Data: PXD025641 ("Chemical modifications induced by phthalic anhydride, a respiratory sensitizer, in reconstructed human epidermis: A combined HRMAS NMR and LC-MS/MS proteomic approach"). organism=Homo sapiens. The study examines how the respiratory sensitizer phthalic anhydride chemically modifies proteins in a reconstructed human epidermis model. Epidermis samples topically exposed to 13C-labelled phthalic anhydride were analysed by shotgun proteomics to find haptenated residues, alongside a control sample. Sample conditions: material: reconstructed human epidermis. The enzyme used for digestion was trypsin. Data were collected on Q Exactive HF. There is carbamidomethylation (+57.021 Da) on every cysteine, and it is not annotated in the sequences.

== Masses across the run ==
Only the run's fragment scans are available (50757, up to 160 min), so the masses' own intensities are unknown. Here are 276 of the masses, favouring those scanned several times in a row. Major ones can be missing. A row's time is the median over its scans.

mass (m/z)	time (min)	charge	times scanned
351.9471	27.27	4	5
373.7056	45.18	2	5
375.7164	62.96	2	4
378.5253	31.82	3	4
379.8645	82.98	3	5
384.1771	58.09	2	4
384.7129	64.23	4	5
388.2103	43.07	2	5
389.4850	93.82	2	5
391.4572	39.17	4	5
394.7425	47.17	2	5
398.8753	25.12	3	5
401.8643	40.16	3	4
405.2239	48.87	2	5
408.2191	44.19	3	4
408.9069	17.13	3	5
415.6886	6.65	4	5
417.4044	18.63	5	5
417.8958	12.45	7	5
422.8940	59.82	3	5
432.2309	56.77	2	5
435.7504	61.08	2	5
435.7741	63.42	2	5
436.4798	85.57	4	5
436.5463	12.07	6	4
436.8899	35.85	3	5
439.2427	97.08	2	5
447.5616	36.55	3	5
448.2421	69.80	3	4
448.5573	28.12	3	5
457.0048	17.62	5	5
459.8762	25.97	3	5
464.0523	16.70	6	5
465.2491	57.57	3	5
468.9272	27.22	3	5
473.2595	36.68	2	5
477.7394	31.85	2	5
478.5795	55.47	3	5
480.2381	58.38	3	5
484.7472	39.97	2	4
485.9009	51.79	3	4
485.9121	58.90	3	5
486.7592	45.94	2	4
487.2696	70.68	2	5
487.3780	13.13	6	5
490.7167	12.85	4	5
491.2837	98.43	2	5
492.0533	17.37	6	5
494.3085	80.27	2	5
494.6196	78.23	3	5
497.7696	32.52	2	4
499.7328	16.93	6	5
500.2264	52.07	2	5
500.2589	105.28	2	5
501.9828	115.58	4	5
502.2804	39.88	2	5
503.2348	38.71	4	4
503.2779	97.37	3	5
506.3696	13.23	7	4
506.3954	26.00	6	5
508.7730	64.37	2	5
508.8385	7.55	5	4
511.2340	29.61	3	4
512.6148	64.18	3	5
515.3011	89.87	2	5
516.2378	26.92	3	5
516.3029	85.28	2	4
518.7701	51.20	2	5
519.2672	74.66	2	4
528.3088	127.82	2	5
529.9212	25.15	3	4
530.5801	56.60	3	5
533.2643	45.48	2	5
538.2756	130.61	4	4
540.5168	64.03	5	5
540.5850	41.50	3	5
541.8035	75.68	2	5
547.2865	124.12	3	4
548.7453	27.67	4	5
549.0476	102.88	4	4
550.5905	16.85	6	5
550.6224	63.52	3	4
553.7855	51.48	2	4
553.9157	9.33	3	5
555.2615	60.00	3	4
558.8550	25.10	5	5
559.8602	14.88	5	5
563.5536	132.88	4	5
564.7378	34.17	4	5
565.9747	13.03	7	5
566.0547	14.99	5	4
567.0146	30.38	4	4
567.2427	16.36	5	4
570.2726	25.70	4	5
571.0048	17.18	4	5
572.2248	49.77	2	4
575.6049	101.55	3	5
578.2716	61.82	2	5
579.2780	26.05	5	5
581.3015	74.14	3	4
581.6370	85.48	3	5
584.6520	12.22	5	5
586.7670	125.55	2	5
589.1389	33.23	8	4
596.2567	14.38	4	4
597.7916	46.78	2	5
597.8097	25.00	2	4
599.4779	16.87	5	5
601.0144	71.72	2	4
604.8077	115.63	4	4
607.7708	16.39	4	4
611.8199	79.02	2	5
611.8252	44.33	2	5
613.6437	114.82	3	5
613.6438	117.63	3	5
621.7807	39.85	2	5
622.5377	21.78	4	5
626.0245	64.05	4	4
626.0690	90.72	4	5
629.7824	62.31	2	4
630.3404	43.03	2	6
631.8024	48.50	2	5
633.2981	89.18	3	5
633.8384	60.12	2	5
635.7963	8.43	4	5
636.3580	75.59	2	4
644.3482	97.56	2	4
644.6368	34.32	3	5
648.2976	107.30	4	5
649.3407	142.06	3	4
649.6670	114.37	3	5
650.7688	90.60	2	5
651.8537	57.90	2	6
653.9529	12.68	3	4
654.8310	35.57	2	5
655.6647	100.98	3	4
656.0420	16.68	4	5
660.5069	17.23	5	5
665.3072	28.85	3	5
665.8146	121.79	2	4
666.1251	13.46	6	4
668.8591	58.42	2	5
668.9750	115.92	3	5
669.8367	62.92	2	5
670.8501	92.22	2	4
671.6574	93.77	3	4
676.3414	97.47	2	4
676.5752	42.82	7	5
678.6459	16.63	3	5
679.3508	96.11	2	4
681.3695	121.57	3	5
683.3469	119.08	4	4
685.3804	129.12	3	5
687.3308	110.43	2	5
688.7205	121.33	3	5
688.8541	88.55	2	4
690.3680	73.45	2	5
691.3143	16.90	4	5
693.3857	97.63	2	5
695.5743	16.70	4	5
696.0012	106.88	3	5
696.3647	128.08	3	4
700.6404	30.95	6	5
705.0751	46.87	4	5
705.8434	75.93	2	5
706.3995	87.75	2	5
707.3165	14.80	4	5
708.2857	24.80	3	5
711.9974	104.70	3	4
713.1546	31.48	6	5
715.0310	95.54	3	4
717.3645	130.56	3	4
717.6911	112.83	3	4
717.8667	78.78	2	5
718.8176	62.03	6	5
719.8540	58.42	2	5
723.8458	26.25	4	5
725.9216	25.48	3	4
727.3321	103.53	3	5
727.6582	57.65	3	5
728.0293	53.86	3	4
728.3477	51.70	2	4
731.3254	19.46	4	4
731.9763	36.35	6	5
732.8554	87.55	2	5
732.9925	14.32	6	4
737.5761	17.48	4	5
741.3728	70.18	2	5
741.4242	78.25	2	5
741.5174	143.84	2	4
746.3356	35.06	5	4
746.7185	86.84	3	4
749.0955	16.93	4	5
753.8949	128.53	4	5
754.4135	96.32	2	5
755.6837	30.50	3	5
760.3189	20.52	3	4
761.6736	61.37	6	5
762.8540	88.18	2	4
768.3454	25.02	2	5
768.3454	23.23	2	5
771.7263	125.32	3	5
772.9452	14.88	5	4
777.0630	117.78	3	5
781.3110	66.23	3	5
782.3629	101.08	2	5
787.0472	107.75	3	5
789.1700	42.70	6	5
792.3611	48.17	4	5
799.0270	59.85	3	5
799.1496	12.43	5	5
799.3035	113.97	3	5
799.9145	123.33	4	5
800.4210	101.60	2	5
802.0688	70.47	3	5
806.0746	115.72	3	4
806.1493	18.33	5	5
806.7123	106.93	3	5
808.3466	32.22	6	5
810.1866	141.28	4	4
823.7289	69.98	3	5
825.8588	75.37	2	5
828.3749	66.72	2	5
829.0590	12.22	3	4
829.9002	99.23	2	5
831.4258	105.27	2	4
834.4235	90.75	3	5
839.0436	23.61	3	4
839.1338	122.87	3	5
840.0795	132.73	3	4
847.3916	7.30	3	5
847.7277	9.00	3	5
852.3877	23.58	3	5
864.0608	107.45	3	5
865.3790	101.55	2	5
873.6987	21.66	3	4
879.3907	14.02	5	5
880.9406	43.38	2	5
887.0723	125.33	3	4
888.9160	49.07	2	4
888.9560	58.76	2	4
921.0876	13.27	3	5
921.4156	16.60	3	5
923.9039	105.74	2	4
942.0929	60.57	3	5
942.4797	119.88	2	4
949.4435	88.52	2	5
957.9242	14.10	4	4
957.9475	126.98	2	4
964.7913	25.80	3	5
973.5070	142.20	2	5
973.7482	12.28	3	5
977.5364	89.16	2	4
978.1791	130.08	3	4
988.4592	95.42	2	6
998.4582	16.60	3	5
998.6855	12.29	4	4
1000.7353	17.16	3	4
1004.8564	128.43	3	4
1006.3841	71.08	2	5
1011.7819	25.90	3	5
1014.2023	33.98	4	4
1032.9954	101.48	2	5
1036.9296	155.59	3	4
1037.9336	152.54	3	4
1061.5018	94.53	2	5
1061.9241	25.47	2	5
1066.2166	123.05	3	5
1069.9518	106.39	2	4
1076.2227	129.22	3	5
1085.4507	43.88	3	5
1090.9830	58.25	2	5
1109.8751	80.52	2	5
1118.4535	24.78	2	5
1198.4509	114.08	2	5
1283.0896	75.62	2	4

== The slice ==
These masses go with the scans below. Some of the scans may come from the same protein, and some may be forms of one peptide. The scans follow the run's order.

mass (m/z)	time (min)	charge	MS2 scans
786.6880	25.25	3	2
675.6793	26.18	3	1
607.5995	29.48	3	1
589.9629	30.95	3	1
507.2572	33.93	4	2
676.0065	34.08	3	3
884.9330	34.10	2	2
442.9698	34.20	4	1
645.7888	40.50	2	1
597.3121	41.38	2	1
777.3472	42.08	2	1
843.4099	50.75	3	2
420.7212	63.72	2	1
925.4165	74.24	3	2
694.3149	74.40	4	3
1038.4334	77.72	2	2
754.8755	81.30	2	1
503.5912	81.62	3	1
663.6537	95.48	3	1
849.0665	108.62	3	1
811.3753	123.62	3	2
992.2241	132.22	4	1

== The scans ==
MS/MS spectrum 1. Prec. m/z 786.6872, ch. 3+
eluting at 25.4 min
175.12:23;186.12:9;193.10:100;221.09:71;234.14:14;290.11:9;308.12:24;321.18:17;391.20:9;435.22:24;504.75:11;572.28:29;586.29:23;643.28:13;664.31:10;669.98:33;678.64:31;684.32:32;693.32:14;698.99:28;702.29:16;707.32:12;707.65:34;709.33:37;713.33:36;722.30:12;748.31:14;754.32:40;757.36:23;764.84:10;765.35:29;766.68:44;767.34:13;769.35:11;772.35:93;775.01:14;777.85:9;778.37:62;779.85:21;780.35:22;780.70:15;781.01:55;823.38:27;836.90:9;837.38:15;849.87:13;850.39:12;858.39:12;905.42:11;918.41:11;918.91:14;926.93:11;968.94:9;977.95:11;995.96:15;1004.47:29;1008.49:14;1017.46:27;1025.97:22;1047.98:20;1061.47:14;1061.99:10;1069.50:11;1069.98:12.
ID: GYSPTHR(cit)EEEYGKNHHNSSK (probable, 90%)
Explained peaks:
y2 234.14
y3 321.18
y4 435.22
y5 572.28
y6 709.33
y7 823.38
y9 1008.49
y9++ 504.75
y10++ 586.29
y13++ 779.85
y14++ 858.39
y15++ 926.93
y17++ 1025.97
y17+++ 684.32
y18++ 1069.50
y18+++ 713.33
b2 221.09
b3 308.12
b6 643.28
y14-NH3++ 849.87
y15-NH3++ 918.41
y16-NH3++ 968.94
y17-NH3++ 1017.46
b3-H2O 290.11
a2 193.10
prec-NH3+++ 781.01
internal GK 186.12
y13++ iso1 780.35

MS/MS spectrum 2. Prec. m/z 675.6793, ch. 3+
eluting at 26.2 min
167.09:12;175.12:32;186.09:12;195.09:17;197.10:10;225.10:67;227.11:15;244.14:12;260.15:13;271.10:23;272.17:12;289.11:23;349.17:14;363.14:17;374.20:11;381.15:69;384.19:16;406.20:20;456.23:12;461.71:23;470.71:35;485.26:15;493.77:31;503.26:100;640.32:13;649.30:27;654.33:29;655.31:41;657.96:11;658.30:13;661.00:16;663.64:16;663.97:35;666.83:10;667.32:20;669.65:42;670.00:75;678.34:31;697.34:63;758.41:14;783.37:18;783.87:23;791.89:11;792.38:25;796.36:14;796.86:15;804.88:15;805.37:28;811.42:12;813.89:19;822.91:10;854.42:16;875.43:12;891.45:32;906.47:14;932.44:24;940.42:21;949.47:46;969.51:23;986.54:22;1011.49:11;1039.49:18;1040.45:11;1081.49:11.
ID: SRHENTSQVPLQESRTR (confident, 99%)
Explained peaks:
y1 175.12
y4++ 260.15
y8 986.54
y8++ 493.77
y14++ 822.91
y15++ 891.45
y16++ 969.51
b2 244.14
b8 940.42
b8++ 470.71
b9 1039.49
b15++ 875.43
y8-NH3++ 485.26
b2-NH3 227.11
b8-H2O++ 461.71
a9 1011.49
prec-NH3+++ 670.00
internal HEN 381.15

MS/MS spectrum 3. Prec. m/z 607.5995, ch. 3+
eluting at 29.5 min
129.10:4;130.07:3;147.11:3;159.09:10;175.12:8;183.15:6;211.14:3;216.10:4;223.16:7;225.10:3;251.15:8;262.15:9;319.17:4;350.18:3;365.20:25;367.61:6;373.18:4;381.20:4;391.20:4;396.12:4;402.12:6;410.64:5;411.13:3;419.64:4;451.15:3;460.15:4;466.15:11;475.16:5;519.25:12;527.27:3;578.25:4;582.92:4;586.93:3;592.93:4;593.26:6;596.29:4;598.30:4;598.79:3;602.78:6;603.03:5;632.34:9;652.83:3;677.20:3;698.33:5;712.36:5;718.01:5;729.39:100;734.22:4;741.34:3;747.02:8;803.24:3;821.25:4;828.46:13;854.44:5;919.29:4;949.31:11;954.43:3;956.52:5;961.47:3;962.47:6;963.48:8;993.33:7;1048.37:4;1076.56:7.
ID: SRHENTSQVPLQESR and an iron(III) ion in place of three protons (+52.911 Da), position not fixed by the fragments (probable, 90%)
Explained peaks:
y1 175.12
y2 262.15
y3 391.20
y4 519.25
y5 632.34
y6 729.39
y6++ 365.20
y7 828.46
y8 956.52
b3 381.20
b5 677.20
b8 993.33
y3-H2O 373.18
y6-NH3 712.36
internal PL-CO 183.15
internal PL 211.14
internal NT 216.10

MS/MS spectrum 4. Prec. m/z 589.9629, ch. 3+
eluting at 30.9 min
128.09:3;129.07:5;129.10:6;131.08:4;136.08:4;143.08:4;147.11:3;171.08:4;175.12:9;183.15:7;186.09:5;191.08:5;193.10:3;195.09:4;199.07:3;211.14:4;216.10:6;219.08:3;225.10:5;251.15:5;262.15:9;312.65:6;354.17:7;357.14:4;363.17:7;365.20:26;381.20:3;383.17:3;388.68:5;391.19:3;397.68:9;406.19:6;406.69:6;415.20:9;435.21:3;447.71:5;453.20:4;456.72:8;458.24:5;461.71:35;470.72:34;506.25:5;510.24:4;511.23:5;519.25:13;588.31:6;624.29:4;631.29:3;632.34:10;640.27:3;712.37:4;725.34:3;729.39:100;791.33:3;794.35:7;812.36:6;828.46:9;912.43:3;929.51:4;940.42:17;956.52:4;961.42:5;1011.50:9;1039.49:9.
Against scan 3, this peptide measures about 52.91 Da lighter. The peaks in common include that scan's y2, y3, y4, y5, y6, y6++, y7 and y8. Moved by the same mass: scan 3's b5 to 624.29, b8 to 940.42.
ID: SRHENTSQVPLQESR (confident, 99%)
Explained peaks:
y1 175.12
y2 262.15
y3 391.19
y4 519.25
y5 632.34
y6 729.39
y6++ 365.20
y7 828.46
y8 956.52
b3 381.20
b4 510.24
b5 624.29
b5++ 312.65
b6 725.34
b6++ 363.17
b7 812.36
b7++ 406.69
b8 940.42
b8++ 470.72
b9 1039.49
y6-NH3 712.37
b6-H2O++ 354.17
b7-H2O 794.35
b7-H2O++ 397.68
b8-H2O++ 461.71
a8 912.43
a9 1011.50
internal PL-CO 183.15
internal PL 211.14
internal NT 216.10

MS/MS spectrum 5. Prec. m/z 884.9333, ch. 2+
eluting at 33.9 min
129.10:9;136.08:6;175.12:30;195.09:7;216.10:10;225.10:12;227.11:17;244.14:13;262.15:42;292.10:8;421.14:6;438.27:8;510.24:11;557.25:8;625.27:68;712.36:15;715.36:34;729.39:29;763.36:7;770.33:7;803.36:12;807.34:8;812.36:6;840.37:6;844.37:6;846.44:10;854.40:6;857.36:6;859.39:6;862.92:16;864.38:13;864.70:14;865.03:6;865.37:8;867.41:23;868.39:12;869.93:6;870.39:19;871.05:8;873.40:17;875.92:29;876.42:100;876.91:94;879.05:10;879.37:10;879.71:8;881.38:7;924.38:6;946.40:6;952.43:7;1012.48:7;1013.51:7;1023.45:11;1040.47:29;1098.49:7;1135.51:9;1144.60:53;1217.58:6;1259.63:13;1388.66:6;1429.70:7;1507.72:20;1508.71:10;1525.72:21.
Compared with scan 4, this peptide measures about 0.99 Da heavier. The peaks in common include that scan's b4, y1, y2 and y6. Shifted by that mass: scan 4's b5 to 625.27, b9 to 1040.47.
ID: SRHEN(deam)TSQVPLQESR (confident, 99%)
Explained peaks:
y1 175.12
y2 262.15
y6 729.39
y10 1144.60
y11 1259.63
y12 1388.66
y13 1525.72
y13++ 763.36
b2 244.14
b4 510.24
b5 625.27
b9 1040.47
b13 1507.72
y6-NH3 712.36
y13-NH3 1508.71
b2-NH3 227.11
b8-NH3 924.38
b9-NH3 1023.45
a9 1012.48
prec-H2O++ 875.92
prec-NH3++ 876.42
internal SQ 216.10
internal QVPL 438.27

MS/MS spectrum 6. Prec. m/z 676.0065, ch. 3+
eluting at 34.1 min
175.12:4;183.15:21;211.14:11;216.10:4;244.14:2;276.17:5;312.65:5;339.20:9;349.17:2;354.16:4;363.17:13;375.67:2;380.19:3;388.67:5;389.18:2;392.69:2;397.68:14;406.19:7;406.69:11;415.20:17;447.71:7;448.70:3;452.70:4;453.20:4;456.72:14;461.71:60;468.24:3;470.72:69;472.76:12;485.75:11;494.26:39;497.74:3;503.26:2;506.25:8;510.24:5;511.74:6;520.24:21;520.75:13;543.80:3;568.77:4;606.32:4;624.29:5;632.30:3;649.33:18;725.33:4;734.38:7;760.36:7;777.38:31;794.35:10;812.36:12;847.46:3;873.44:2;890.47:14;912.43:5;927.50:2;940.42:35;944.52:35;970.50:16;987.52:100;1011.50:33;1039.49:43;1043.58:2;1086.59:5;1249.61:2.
Against scan 2, the neutral mass is about 0.98 Da heavier. The peaks in common include scan 2's b2, b8, b8++, b9 and y1. Shifted by that mass, divided by the ion's charge: scan 2's y8 to 987.52, y8++ to 494.26.
ID: SRHENTSQVPLQESR(cit)TR (probable, 90%)
Explained peaks:
y1 175.12
y2 276.17
y5 649.33
y6 777.38
y7 890.47
y8 987.52
y8++ 494.26
y9 1086.59
y9++ 543.80
b2 244.14
b4 510.24
b5 624.29
b5++ 312.65
b6 725.33
b6++ 363.17
b7 812.36
b7++ 406.69
b8 940.42
b8++ 470.72
b9 1039.49
b10++ 568.77
y4-NH3 503.26
y5-NH3 632.30
y6-NH3 760.36
y6-H2O++ 380.19
y7-NH3 873.44
y8-NH3 970.50
y8-NH3++ 485.75
b6-H2O++ 354.16
b7-H2O 794.35
b7-H2O++ 397.68
b8-H2O++ 461.71
b9-NH3++ 511.74
a8 912.43
a9 1011.50
internal PL-CO 183.15
internal PL 211.14
internal NT 216.10
internal PLQ 339.20
internal PLQE 468.24

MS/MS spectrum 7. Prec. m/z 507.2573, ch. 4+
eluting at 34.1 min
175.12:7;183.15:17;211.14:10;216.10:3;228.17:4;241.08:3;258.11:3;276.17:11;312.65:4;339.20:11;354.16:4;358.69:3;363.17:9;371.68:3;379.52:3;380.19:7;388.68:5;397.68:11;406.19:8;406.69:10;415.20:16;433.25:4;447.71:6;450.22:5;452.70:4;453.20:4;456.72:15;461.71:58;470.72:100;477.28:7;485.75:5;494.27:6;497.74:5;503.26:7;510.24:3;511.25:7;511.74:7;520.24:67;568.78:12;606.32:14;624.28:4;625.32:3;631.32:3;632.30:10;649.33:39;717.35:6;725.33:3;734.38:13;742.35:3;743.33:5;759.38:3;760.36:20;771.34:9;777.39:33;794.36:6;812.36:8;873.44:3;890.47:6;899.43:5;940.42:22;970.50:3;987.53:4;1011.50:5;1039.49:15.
Same neutral mass as scan 6, in a different charge state and at about the same time. Recurring here: that scan's b10++, y1, y2, y5, y6, y7, y8 and y8++.
ID: SRHENTSQVPLQESR(cit)TR (probable, 90%)
Explained peaks:
y1 175.12
y2 276.17
y3 433.25
y5 649.33
y6 777.39
y7 890.47
y8 987.53
y8++ 494.27
b4 510.24
b5 624.28
b5++ 312.65
b6 725.33
b6++ 363.17
b7 812.36
b7++ 406.69
b8 940.42
b8++ 470.72
b9 1039.49
b9++ 520.24
b10++ 568.78
b10+++ 379.52
b11++ 625.32
y4-NH3 503.26
y5-H2O 631.32
y5-NH3 632.30
y6-H2O 759.38
y6-NH3 760.36
y6-H2O++ 380.19
y7-NH3 873.44
y8-NH3 970.50
y8-NH3++ 485.75
b6-H2O++ 354.16
b7-H2O 794.36
b7-H2O++ 397.68
b8-H2O++ 461.71
b9-H2O++ 511.25
b9-NH3++ 511.74
a9 1011.50
internal PL-CO 183.15
internal PL 211.14
internal NT 216.10
internal QE 258.11
internal PLQ 339.20

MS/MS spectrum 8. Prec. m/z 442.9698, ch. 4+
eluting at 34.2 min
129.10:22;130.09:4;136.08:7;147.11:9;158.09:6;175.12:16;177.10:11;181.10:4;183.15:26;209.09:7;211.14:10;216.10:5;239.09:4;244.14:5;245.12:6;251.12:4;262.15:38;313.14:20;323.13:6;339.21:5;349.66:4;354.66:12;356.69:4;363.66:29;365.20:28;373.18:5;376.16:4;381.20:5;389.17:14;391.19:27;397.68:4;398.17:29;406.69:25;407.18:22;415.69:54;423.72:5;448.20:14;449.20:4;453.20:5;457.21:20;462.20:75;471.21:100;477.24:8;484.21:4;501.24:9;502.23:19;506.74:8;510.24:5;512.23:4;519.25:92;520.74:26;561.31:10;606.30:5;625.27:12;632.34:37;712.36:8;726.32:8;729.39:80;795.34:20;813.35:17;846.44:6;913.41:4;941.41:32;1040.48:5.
The same neutral mass as scan 5, in a different charge state and at about the same time. The peaks in common include scan 5's b2, b4, b5, b9, y1, y2 and y6.
ID: SRHEN(deam)TSQVPLQESR (confident, 99%)
Explained peaks:
y1 175.12
y2 262.15
y3 391.19
y4 519.25
y5 632.34
y6 729.39
y6++ 365.20
b2 244.14
b3 381.20
b4 510.24
b5 625.27
b5++ 313.14
b5+++ 209.09
b6 726.32
b6++ 363.66
b7 813.35
b7++ 407.18
b8 941.41
b8++ 471.21
b9 1040.48
b9++ 520.74
y1-NH3 158.09
y2-NH3 245.12
y3-H2O 373.18
y4-H2O 501.24
y4-NH3 502.23
y4-H2O++ 251.12
y6-NH3 712.36
y6-NH3++ 356.69
b6-H2O++ 354.66
b7-H2O 795.34
b7-H2O++ 398.17
b8-H2O++ 462.20
a8 913.41
internal PL-CO 183.15
internal PL 211.14
internal SQ 216.10
internal PLQ 339.21

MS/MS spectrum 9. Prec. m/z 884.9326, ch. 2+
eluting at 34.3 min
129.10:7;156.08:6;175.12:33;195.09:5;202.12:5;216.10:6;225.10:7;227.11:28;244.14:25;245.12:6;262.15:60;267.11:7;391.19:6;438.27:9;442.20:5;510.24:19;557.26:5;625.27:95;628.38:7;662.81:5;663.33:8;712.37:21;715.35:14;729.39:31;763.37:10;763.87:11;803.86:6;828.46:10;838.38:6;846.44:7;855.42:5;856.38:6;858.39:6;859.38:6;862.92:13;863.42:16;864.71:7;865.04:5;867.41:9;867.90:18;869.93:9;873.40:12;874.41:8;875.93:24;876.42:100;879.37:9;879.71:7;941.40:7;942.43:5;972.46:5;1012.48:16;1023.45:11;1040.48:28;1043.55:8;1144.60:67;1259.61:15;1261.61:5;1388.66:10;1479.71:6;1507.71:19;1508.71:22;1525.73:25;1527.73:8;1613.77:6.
Same neutral mass as scan 8, in a different charge state and at about the same time. The peaks in common include scan 8's b4, b5, b8, b9, y1, y2, y3 and y6.
ID: SRHEN(deam)TSQVPLQESR (confident, 99%)
Explained peaks:
y1 175.12
y2 262.15
y3 391.19
y6 729.39
y7 828.46
y9 1043.55
y10 1144.60
y11 1259.61
y12 1388.66
y13 1525.73
y13++ 763.37
b2 244.14
b4 510.24
b5 625.27
b8 941.40
b9 1040.48
b13 1507.71
y2-NH3 245.12
y6-NH3 712.37
y13-NH3 1508.71
b2-NH3 227.11
b9-NH3 1023.45
a9 1012.48
a13 1479.71
prec-H2O++ 875.93
prec-NH3++ 876.42
internal SQ 216.10
internal HE 267.11
internal QVPL 438.27
y13++ iso1 763.87

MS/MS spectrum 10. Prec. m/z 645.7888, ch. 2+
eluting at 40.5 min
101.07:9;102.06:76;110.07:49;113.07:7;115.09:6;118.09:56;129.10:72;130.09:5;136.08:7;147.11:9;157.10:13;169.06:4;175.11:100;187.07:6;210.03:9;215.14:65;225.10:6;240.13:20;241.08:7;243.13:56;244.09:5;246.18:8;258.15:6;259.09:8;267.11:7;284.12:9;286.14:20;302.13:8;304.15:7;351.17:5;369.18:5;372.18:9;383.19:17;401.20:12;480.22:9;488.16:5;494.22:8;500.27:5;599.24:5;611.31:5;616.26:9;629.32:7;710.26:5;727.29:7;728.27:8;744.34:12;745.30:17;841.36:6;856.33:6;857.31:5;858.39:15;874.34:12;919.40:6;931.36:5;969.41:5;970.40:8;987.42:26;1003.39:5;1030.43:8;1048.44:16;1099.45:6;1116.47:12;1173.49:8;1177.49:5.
ID: LEEKEDNEEGV (confident, 99%)
Explained peaks:
y1 118.09
y2 175.11
y3 304.15
y8 919.40
y9 1048.44
y10 1177.49
b2 243.13
b3 372.18
b4 500.27
b5 629.32
b6 744.34
b7 858.39
b8 987.42
b8++ 494.22
b9 1116.47
b10 1173.49
y2-H2O 157.10
y3-H2O 286.14
y9-H2O 1030.43
b7-NH3 841.36
b8-H2O 969.41
b8-NH3 970.40
b9-NH3 1099.45
a2 215.14
internal EG-H2O 169.06
internal EG 187.07
internal EK-H2O 240.13
internal EE-H2O 241.08
internal NE 244.09
internal EK 258.15
internal EE 259.09
internal EDNE 488.16
imm. E 102.06

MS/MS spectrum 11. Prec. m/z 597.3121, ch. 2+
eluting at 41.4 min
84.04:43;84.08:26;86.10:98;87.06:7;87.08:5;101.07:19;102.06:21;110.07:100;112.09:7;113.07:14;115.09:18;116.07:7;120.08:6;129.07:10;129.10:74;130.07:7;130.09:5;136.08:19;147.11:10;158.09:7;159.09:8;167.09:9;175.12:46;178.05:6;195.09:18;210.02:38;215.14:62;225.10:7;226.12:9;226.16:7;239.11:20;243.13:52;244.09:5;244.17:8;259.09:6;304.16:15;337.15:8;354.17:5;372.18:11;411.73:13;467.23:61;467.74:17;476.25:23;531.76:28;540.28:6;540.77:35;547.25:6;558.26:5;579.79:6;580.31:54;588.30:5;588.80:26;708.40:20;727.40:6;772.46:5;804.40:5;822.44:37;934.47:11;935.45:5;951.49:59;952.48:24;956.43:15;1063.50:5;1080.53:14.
ID: LEENKIYER (confident, 99%)
Explained peaks:
y1 175.12
y2 304.16
y3 467.23
y4 580.31
y5 708.40
y6 822.44
y6++ 411.73
y7 951.49
y7++ 476.25
y8 1080.53
y8++ 540.77
b2 243.13
b3 372.18
b6 727.40
y1-NH3 158.09
y7-NH3 934.47
y8-NH3 1063.50
y8-H2O++ 531.76
a2 215.14
prec-H2O++ 588.30
prec-NH3++ 588.80
internal EN 244.09
internal EE 259.09
imm. E-H2O 84.04
imm. K-NH3 84.08
imm. L/I 86.10
imm. N 87.06
imm. E 102.06
imm. R-NH3 112.09
imm. Y 136.08

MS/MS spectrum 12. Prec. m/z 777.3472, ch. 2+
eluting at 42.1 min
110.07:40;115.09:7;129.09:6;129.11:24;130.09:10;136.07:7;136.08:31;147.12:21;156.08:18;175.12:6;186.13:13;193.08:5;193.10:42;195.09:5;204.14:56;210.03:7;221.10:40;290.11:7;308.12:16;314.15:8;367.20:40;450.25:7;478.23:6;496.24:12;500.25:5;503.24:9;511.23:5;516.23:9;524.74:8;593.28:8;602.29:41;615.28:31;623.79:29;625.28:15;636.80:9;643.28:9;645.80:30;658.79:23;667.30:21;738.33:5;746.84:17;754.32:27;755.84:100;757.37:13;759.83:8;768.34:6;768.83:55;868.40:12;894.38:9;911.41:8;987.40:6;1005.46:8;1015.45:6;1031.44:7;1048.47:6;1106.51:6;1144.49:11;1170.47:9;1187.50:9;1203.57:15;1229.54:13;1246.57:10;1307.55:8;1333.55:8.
Relative to scan 1, this peptide measures about 804.36 Da lighter. Shared peaks include scan 1's b3 and b6. Shifted by that mass, divided by the ion's charge: that scan's y15++ to 524.74 (y8++ here), y17++ to 623.79 (y10++ here), y18++ to 667.30 (y11++ here).
ID: GYSPTHR(cit)EEEYGK (probable, 90%)
Explained peaks:
y3 367.20
y4 496.24
y5 625.28
y6 754.32
y7 911.41
y8 1048.47
y8++ 524.74
y10 1246.57
y10++ 623.79
y11++ 667.30
b3 308.12
b6 643.28
b10 1187.50
y4-H2O 478.23
y7-NH3 894.38
y8-NH3 1031.44
y8-NH3++ 516.23
y10-NH3 1229.54
y10-NH3++ 615.28
y11-NH3++ 658.79
b3-H2O 290.11
b10-NH3 1170.47
prec-H2O++ 768.34
prec-NH3++ 768.83

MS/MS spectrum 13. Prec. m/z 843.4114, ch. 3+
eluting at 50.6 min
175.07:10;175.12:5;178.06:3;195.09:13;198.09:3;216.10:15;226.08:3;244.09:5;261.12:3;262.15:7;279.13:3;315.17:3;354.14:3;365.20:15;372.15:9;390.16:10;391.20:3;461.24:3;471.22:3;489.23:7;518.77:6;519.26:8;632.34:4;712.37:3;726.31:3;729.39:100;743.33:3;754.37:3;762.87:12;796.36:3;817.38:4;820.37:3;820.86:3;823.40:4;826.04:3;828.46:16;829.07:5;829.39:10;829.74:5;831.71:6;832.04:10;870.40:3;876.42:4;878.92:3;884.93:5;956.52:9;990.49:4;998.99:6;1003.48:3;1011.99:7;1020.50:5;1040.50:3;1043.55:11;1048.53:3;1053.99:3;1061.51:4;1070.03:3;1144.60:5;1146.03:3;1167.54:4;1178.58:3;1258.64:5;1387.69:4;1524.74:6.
ID: SSSQVN(deam)RSRHENTSQVPLQESR via the M+1 peak (probable, 85%)
Explained peaks:
y1 175.12
y2 262.15
y4 519.26
y5 632.34
y6 729.39
y6++ 365.20
y7 828.46
y8 956.52
y9 1043.55
y10 1144.60
y11 1258.64
y12 1387.69
y13 1524.74
y13++ 762.87
b2 175.07
b4 390.16
b5 489.23
y6-NH3 712.37
y13-NH3++ 754.37
b3-H2O 244.09
b4-H2O 372.15
b5-H2O 471.22
b7-NH3 743.33
b8-H2O 829.39
a5 461.24
internal SQ-H2O 198.09
internal SQ 216.10
internal SQV 315.17

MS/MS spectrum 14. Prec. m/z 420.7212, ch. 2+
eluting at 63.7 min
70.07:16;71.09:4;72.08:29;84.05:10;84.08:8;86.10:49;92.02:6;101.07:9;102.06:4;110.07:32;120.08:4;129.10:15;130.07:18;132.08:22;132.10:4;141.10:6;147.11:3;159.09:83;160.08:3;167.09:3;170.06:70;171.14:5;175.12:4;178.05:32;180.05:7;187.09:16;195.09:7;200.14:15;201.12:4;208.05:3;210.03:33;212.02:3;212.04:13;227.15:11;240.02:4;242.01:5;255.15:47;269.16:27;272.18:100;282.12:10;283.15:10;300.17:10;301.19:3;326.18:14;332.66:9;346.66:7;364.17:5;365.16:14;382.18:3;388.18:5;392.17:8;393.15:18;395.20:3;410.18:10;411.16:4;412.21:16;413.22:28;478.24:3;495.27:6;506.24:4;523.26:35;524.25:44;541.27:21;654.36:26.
ID: WIQSGHI (confident, 99%)
Explained peaks:
y1 132.10
y2 269.16
y3 326.18
y4 413.22
y5 541.27
y6 654.36
b2 300.17
y4-H2O 395.20
y5-H2O 523.26
y5-NH3 524.25
b6-NH3++ 346.66
a2 272.18
prec-NH3++ 412.21
internal GH-CO 167.09
internal GH 195.09
internal SGH 282.12
internal QSGH 410.18
imm. Q-NH3 84.05
imm. L/I 86.10
imm. Q 101.07
imm. H 110.07
imm. W 159.09

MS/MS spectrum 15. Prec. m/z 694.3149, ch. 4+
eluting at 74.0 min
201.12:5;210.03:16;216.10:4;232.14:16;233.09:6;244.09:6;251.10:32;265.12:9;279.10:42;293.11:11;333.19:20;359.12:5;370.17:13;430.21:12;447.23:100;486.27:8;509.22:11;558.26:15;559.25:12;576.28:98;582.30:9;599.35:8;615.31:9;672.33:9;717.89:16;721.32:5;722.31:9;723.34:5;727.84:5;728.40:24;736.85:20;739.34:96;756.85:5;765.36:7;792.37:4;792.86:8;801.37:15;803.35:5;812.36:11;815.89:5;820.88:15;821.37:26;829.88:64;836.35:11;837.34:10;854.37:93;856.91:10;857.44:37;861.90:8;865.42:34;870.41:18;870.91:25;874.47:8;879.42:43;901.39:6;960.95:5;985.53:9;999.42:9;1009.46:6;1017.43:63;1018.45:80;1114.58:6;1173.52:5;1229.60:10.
ID: LSERLEEKEDNEEGVYDYENTGR (confident, 99%)
Explained peaks:
y2 232.14
y3 333.19
y4 447.23
y5 576.28
y6 739.34
y6++ 370.17
y7 854.37
y8 1017.43
y8++ 509.22
y10 1173.52
b2 201.12
b4 486.27
b5 599.35
b7 857.44
b8 985.53
b9 1114.58
b10 1229.60
b10++ 615.31
b11++ 672.33
b12++ 736.85
b13++ 801.37
b14++ 829.88
b15++ 879.42
b16++ 960.95
b17++ 1018.45
y4-NH3 430.21
y5-H2O 558.26
y5-NH3 559.25
y6-H2O 721.32
y6-NH3 722.31
y7-H2O 836.35
y7-NH3 837.34
y8-H2O 999.42
b12-H2O++ 727.84
b13-H2O++ 792.37
b14-H2O++ 820.88
b14-NH3++ 821.37
b15-H2O++ 870.41
b15-NH3++ 870.91
b17-H2O++ 1009.46
internal NT 216.10
internal NE 244.09
internal YD-CO 251.10
internal YE-CO 265.12
internal YD 279.10
internal YE 293.11
internal EDN 359.12

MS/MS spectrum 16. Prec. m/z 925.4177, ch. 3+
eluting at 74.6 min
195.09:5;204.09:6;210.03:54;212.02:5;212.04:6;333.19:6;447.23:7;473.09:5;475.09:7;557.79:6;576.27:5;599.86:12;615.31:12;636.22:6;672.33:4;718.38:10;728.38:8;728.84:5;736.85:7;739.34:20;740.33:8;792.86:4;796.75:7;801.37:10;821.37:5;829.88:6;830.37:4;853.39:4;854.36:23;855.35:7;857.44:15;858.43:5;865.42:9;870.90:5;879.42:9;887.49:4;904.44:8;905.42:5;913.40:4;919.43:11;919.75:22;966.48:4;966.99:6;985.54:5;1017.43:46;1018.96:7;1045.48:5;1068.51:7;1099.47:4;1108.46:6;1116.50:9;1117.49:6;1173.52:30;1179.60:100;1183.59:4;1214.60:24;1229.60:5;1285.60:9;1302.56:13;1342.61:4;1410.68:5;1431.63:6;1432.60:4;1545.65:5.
Same neutral mass as scan 15, in a different charge state. Shared peaks include scan 15's b15++, y3, y4, y5, y6, y7, y8 and y10.
ID: LSERLEEKEDNEEGVYDYENTGR (confident, 99%)
Explained peaks:
y3 333.19
y4 447.23
y5 576.27
y6 739.34
y7 854.36
y8 1017.43
y9 1116.50
y10 1173.52
y11 1302.56
y13 1545.65
b7 857.44
b8 985.54
b9++ 557.79
b10 1229.60
b10++ 615.31
b11++ 672.33
b12++ 736.85
b13++ 801.37
b14++ 829.88
b15++ 879.42
y9-NH3 1099.47
b13-NH3++ 792.86
b14-NH3++ 821.37
b15-NH3++ 870.90
prec-NH3+++ 919.75

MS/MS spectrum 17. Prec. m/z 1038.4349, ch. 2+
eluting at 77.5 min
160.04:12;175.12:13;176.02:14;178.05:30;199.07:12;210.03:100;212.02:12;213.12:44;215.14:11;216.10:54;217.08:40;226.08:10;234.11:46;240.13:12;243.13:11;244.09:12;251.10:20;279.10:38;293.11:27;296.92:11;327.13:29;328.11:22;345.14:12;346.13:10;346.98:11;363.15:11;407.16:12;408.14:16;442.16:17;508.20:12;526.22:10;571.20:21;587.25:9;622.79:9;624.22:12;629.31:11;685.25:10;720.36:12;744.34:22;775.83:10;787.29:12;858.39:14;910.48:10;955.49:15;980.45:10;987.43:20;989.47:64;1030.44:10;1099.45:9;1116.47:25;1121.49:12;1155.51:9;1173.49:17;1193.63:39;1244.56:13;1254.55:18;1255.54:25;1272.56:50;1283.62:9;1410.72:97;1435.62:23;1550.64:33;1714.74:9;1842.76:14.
Against scan 10, this peptide measures about 785.29 Da heavier. Recurring here: that scan's b2, b5, b6, b7, b8, b9 and b10.
ID: LEEKEDNEEGVYDYENT (confident, 99%)
Explained peaks:
y2 234.11
y3 363.15
y4 526.22
b2 243.13
b5 629.31
b6 744.34
b7 858.39
b8 987.43
b9 1116.47
b10 1173.49
b10++ 587.25
b11 1272.56
b12 1435.62
b13 1550.64
b13++ 775.83
b15 1842.76
y2-H2O 216.10
y2-NH3 217.08
y3-H2O 345.14
y3-NH3 346.13
y4-H2O 508.20
y5-NH3 624.22
y6-NH3 787.29
b9-NH3 1099.45
b11-H2O 1254.55
b11-NH3 1255.54
a2 215.14
a11 1244.56
internal YEN 407.16
internal DYE 408.14
internal YDY 442.16
internal YDYE 571.20

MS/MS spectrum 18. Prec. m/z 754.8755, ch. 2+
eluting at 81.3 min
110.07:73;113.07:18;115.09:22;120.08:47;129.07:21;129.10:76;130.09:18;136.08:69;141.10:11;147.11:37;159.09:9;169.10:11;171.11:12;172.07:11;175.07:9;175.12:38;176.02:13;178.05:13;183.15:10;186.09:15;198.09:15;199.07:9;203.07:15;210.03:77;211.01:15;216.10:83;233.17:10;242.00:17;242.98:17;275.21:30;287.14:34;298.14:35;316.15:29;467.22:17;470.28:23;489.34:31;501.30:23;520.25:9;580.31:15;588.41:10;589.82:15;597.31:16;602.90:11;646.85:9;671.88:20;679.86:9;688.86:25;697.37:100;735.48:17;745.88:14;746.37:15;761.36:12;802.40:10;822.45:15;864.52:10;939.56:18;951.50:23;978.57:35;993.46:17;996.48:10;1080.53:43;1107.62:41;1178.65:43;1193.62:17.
Relative to scan 11, the neutral mass is about 315.13 Da heavier. The peaks in common include scan 11's y1, y3, y4, y6, y7 and y8.
ID: DSLLEENKIYER (probable, 90%)
Explained peaks:
y1 175.12
y3 467.22
y4 580.31
y6 822.45
y7 951.50
y8 1080.53
y9 1193.62
y9++ 597.31
y11++ 697.37
b2 203.07
b3 316.15
y2-NH3 287.14
y11-NH3++ 688.86
b3-H2O 298.14
a2 175.07
prec-H2O++ 745.88
prec-NH3++ 746.37
imm. Y 136.08

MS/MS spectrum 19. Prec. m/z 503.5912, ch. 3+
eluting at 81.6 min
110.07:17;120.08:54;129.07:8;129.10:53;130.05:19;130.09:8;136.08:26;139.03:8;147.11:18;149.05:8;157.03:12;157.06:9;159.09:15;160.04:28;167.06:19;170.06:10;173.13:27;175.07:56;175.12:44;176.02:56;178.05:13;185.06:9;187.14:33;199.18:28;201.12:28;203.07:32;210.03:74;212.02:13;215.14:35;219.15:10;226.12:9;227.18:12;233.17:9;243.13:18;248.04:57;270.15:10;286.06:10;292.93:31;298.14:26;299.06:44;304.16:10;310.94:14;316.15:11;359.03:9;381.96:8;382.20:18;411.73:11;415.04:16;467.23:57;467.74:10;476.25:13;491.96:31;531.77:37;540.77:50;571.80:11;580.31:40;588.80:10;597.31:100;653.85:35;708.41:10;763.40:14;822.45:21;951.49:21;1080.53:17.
Same neutral mass as scan 18, at another charge and at about the same time. Recurring here: scan 18's b3, y1, y3, y4, y6, y7, y8 and y9++.
ID: DSLLEENKIYER (confident, 99%)
Explained peaks:
y1 175.12
y2 304.16
y3 467.23
y4 580.31
y5 708.41
y6 822.45
y6++ 411.73
y7 951.49
y7++ 476.25
y8 1080.53
y8++ 540.77
y9++ 597.31
y10++ 653.85
b2 203.07
b3 316.15
y8-H2O++ 531.77
y9-NH3++ 588.80
b2-H2O 185.06
b3-H2O 298.14
a2 175.07
internal SL-CO 173.13
internal LL-CO 199.18
internal SL 201.12
internal LE-CO 215.14
internal LL 227.18
internal LE 243.13
imm. Y 136.08

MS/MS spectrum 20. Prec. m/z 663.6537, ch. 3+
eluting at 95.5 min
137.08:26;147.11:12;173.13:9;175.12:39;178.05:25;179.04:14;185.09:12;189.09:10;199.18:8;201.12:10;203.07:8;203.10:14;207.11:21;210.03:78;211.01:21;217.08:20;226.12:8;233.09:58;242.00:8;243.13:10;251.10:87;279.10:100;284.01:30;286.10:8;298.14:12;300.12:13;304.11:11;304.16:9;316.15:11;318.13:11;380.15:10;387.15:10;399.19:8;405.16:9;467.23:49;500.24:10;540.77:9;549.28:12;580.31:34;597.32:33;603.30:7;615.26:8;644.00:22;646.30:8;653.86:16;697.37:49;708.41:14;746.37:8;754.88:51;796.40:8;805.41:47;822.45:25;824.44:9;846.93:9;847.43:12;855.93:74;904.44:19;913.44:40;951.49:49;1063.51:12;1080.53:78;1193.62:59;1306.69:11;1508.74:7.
Relative to scan 19, the neutral mass is about 480.19 Da heavier. Recurring here: scan 19's y4, y5, y6, y7, y8, y8++, y9++ and y10++.
ID: YDTTDSLLEENKIYER (confident, 99%)
Explained peaks:
y1 175.12
y2 304.16
y3 467.23
y4 580.31
y5 708.41
y6 822.45
y7 951.49
y8 1080.53
y8++ 540.77
y9 1193.62
y9++ 597.32
y10 1306.69
y10++ 653.86
y11++ 697.37
y12 1508.74
y12++ 754.88
y13++ 805.41
y14++ 855.93
y15++ 913.44
b2 279.10
b3 380.15
y8-NH3 1063.51
y12-NH3++ 746.37
y13-H2O++ 796.40
y14-H2O++ 846.93
y14-NH3++ 847.43
y15-H2O++ 904.44
a2 251.10
internal SL-CO 173.13
internal TT-H2O 185.09
internal DT-CO 189.09
internal SL 201.12
internal DS 203.07
internal TT 203.10
internal DT 217.08
internal LE 243.13
internal TDS-H2O 286.10
internal DSL-H2O 298.14
internal DTT-H2O 300.12
internal TDS 304.11
internal DSL 316.15
internal DTT 318.13
internal TTDS 405.16

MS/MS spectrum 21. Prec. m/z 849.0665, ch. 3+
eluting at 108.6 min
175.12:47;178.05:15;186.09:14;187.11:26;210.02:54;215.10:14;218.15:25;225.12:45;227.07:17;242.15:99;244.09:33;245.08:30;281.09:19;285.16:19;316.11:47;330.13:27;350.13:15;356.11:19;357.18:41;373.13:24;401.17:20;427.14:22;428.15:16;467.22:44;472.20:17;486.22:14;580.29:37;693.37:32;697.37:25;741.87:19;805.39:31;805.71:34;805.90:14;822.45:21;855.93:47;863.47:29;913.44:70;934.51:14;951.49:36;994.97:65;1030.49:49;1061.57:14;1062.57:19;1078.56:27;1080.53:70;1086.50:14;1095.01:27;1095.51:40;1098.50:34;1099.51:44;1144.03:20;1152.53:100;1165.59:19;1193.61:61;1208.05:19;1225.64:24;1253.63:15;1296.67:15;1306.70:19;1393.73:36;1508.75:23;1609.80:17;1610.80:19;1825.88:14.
Relative to scan 20, the neutral mass is about 556.24 Da heavier. The peaks in common include that scan's y7, y8, y9, y10, y11++, y12, y14++ and y15++.
ID: IQDEAYDTTDSLLEENKIYER (confident, 99%)
Explained peaks:
y1 175.12
y3 467.22
y6 822.45
y7 951.49
y8 1080.53
y9 1193.61
y10 1306.70
y11 1393.73
y11++ 697.37
y12 1508.75
y13 1609.80
y14++ 855.93
y15 1825.88
y15++ 913.44
y16++ 994.97
y17++ 1030.49
y18++ 1095.01
y19++ 1152.53
b2 242.15
b3 357.18
b4 486.22
y18-NH3++ 1086.50
y20-NH3++ 1208.05
b2-NH3 225.12
internal DE-H2O 227.07
internal QD 244.09
internal DE 245.08
internal DEA 316.11
internal AYD 350.13
internal QDE 373.13
y18++ iso1 1095.51
y13 iso1 1610.80

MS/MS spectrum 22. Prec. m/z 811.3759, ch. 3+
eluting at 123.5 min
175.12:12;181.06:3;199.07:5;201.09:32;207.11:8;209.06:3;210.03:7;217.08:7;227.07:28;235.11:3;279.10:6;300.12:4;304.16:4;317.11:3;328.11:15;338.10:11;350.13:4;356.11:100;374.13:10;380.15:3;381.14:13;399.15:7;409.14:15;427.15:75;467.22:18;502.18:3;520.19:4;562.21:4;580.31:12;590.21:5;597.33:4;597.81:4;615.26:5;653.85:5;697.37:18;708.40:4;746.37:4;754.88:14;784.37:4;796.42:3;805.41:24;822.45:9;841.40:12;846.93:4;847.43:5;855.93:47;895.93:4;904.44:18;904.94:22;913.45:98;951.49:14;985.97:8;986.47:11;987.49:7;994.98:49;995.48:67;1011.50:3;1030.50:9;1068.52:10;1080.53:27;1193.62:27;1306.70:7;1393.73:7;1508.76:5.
Compared with scan 21, this peptide measures about 113.07 Da lighter. Shared peaks include that scan's y10, y11, y11++, y12, y14++, y15++, y16++ and y17++.
ID: QDEAYDTTDSLLEENKIYER (confident, 99%)
Explained peaks:
y1 175.12
y2 304.16
y3 467.22
y4 580.31
y5 708.40
y6 822.45
y7 951.49
y8 1080.53
y9 1193.62
y10 1306.70
y10++ 653.85
y11 1393.73
y11++ 697.37
y12 1508.76
y12++ 754.88
y13++ 805.41
y14++ 855.93
y15++ 913.45
y16++ 994.98
y17++ 1030.50
y12-NH3++ 746.37
y14-H2O++ 846.93
y15-H2O++ 904.44
y15-NH3++ 904.94
y16-H2O++ 985.97
y16-NH3++ 986.47
b2-NH3 227.07
b3-NH3 356.11
b4-NH3 427.15
b5-NH3 590.21
internal DT-H2O 199.07
internal EA 201.09
internal AY-CO 207.11
internal DT 217.08
internal AY 235.11
internal YD 279.10
internal AYD 350.13
internal YDT 380.15
y14-H2O++ iso1 847.43
y16++ iso1 995.48

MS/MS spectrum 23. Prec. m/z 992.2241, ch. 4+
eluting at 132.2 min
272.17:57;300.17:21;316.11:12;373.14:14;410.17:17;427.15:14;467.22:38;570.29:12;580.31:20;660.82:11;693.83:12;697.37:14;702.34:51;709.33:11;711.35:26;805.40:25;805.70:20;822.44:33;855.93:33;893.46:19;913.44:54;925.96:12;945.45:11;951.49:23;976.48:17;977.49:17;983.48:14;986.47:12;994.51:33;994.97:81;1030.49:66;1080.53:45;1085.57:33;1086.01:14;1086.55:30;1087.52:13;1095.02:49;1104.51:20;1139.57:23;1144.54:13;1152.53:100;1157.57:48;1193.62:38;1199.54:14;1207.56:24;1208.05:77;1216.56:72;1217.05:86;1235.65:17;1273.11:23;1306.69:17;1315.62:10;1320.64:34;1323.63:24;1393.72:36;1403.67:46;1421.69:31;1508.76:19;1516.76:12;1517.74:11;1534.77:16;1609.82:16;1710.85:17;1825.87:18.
Relative to scan 21, the neutral mass is about 1420.69 Da heavier. The peaks in common include that scan's y13, y14++, y15, y15++, y16++, y17++, y18++ and y19++.
ID: WIQSGHIATYYTIQDEAYDTTDSLLEENKIYER (confident, 99%)
Explained peaks:
y3 467.22
y4 580.31
y7 951.49
y8 1080.53
y9 1193.62
y10 1306.69
y11 1393.72
y11++ 697.37
y12 1508.76
y13 1609.82
y14 1710.85
y14++ 855.93
y15 1825.87
y15++ 913.44
y16++ 994.97
y17++ 1030.49
y18++ 1095.02
y19++ 1152.53
y20++ 1216.56
y22++ 1323.63
b2 300.17
b8 893.46
b9 994.51
b10 1157.57
b11 1320.64
b11++ 660.82
b12 1421.69
b12++ 711.35
b13 1534.77
y18-H2O++ 1086.01
y20-H2O++ 1207.56
y20-NH3++ 1208.05
b9-NH3 977.49
b10-H2O 1139.57
b10-H2O++ 570.29
b12-H2O 1403.67
b12-H2O++ 702.34
b13-H2O 1516.76
b13-NH3 1517.74
b16-NH3++ 945.45
a2 272.17
internal DEA 316.11
internal QDE 373.14

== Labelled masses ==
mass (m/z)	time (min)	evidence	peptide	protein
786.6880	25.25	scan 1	GYSPTHR(cit)EEEYGKNHHNSSK	FLG
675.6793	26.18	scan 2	SRHENTSQVPLQESRTR	FLG
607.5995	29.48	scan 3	SRHENTSQVPLQESR plus an iron(III) ion in place of three protons (+52.911 Da), site not determined	FLG
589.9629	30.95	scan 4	SRHENTSQVPLQESR	FLG
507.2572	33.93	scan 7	SRHENTSQVPLQESR(cit)TR	FLG
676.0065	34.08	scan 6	SRHENTSQVPLQESR(cit)TR	FLG
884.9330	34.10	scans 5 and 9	SRHEN(deam)TSQVPLQESR	FLG
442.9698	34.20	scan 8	SRHEN(deam)TSQVPLQESR	FLG
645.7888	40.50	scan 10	LEEKEDNEEGV	FLG
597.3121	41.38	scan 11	LEENKIYER	FLG
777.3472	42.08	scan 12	GYSPTHR(cit)EEEYGK	FLG
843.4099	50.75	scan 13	SSSQVN(deam)RSRHENTSQVPLQESR via the M+1 peak	FLG
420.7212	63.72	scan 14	WIQSGHI	FLG
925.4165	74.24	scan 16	LSERLEEKEDNEEGVYDYENTGR	FLG
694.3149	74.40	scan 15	LSERLEEKEDNEEGVYDYENTGR	FLG
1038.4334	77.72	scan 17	LEEKEDNEEGVYDYENT	FLG
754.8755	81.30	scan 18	DSLLEENKIYER	FLG
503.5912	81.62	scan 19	DSLLEENKIYER	FLG
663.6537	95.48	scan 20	YDTTDSLLEENKIYER	FLG
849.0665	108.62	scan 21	IQDEAYDTTDSLLEENKIYER	FLG
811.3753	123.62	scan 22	QDEAYDTTDSLLEENKIYER	FLG
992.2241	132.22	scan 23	WIQSGHIATYYTIQDEAYDTTDSLLEENKIYER	FLG

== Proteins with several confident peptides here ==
- Scans 1, 2, 3, 4, 5, 6, 7, 8, 9, 10, 11, 12, 13, 14, 15, 16, 17, 18, 19, 20, 21, 22 and 23: 15 peptides of Filaggrin (FLG, P20930). These scans cover residues 163-182, 200-222, 227-259 and 267-290 of its 4061 residues.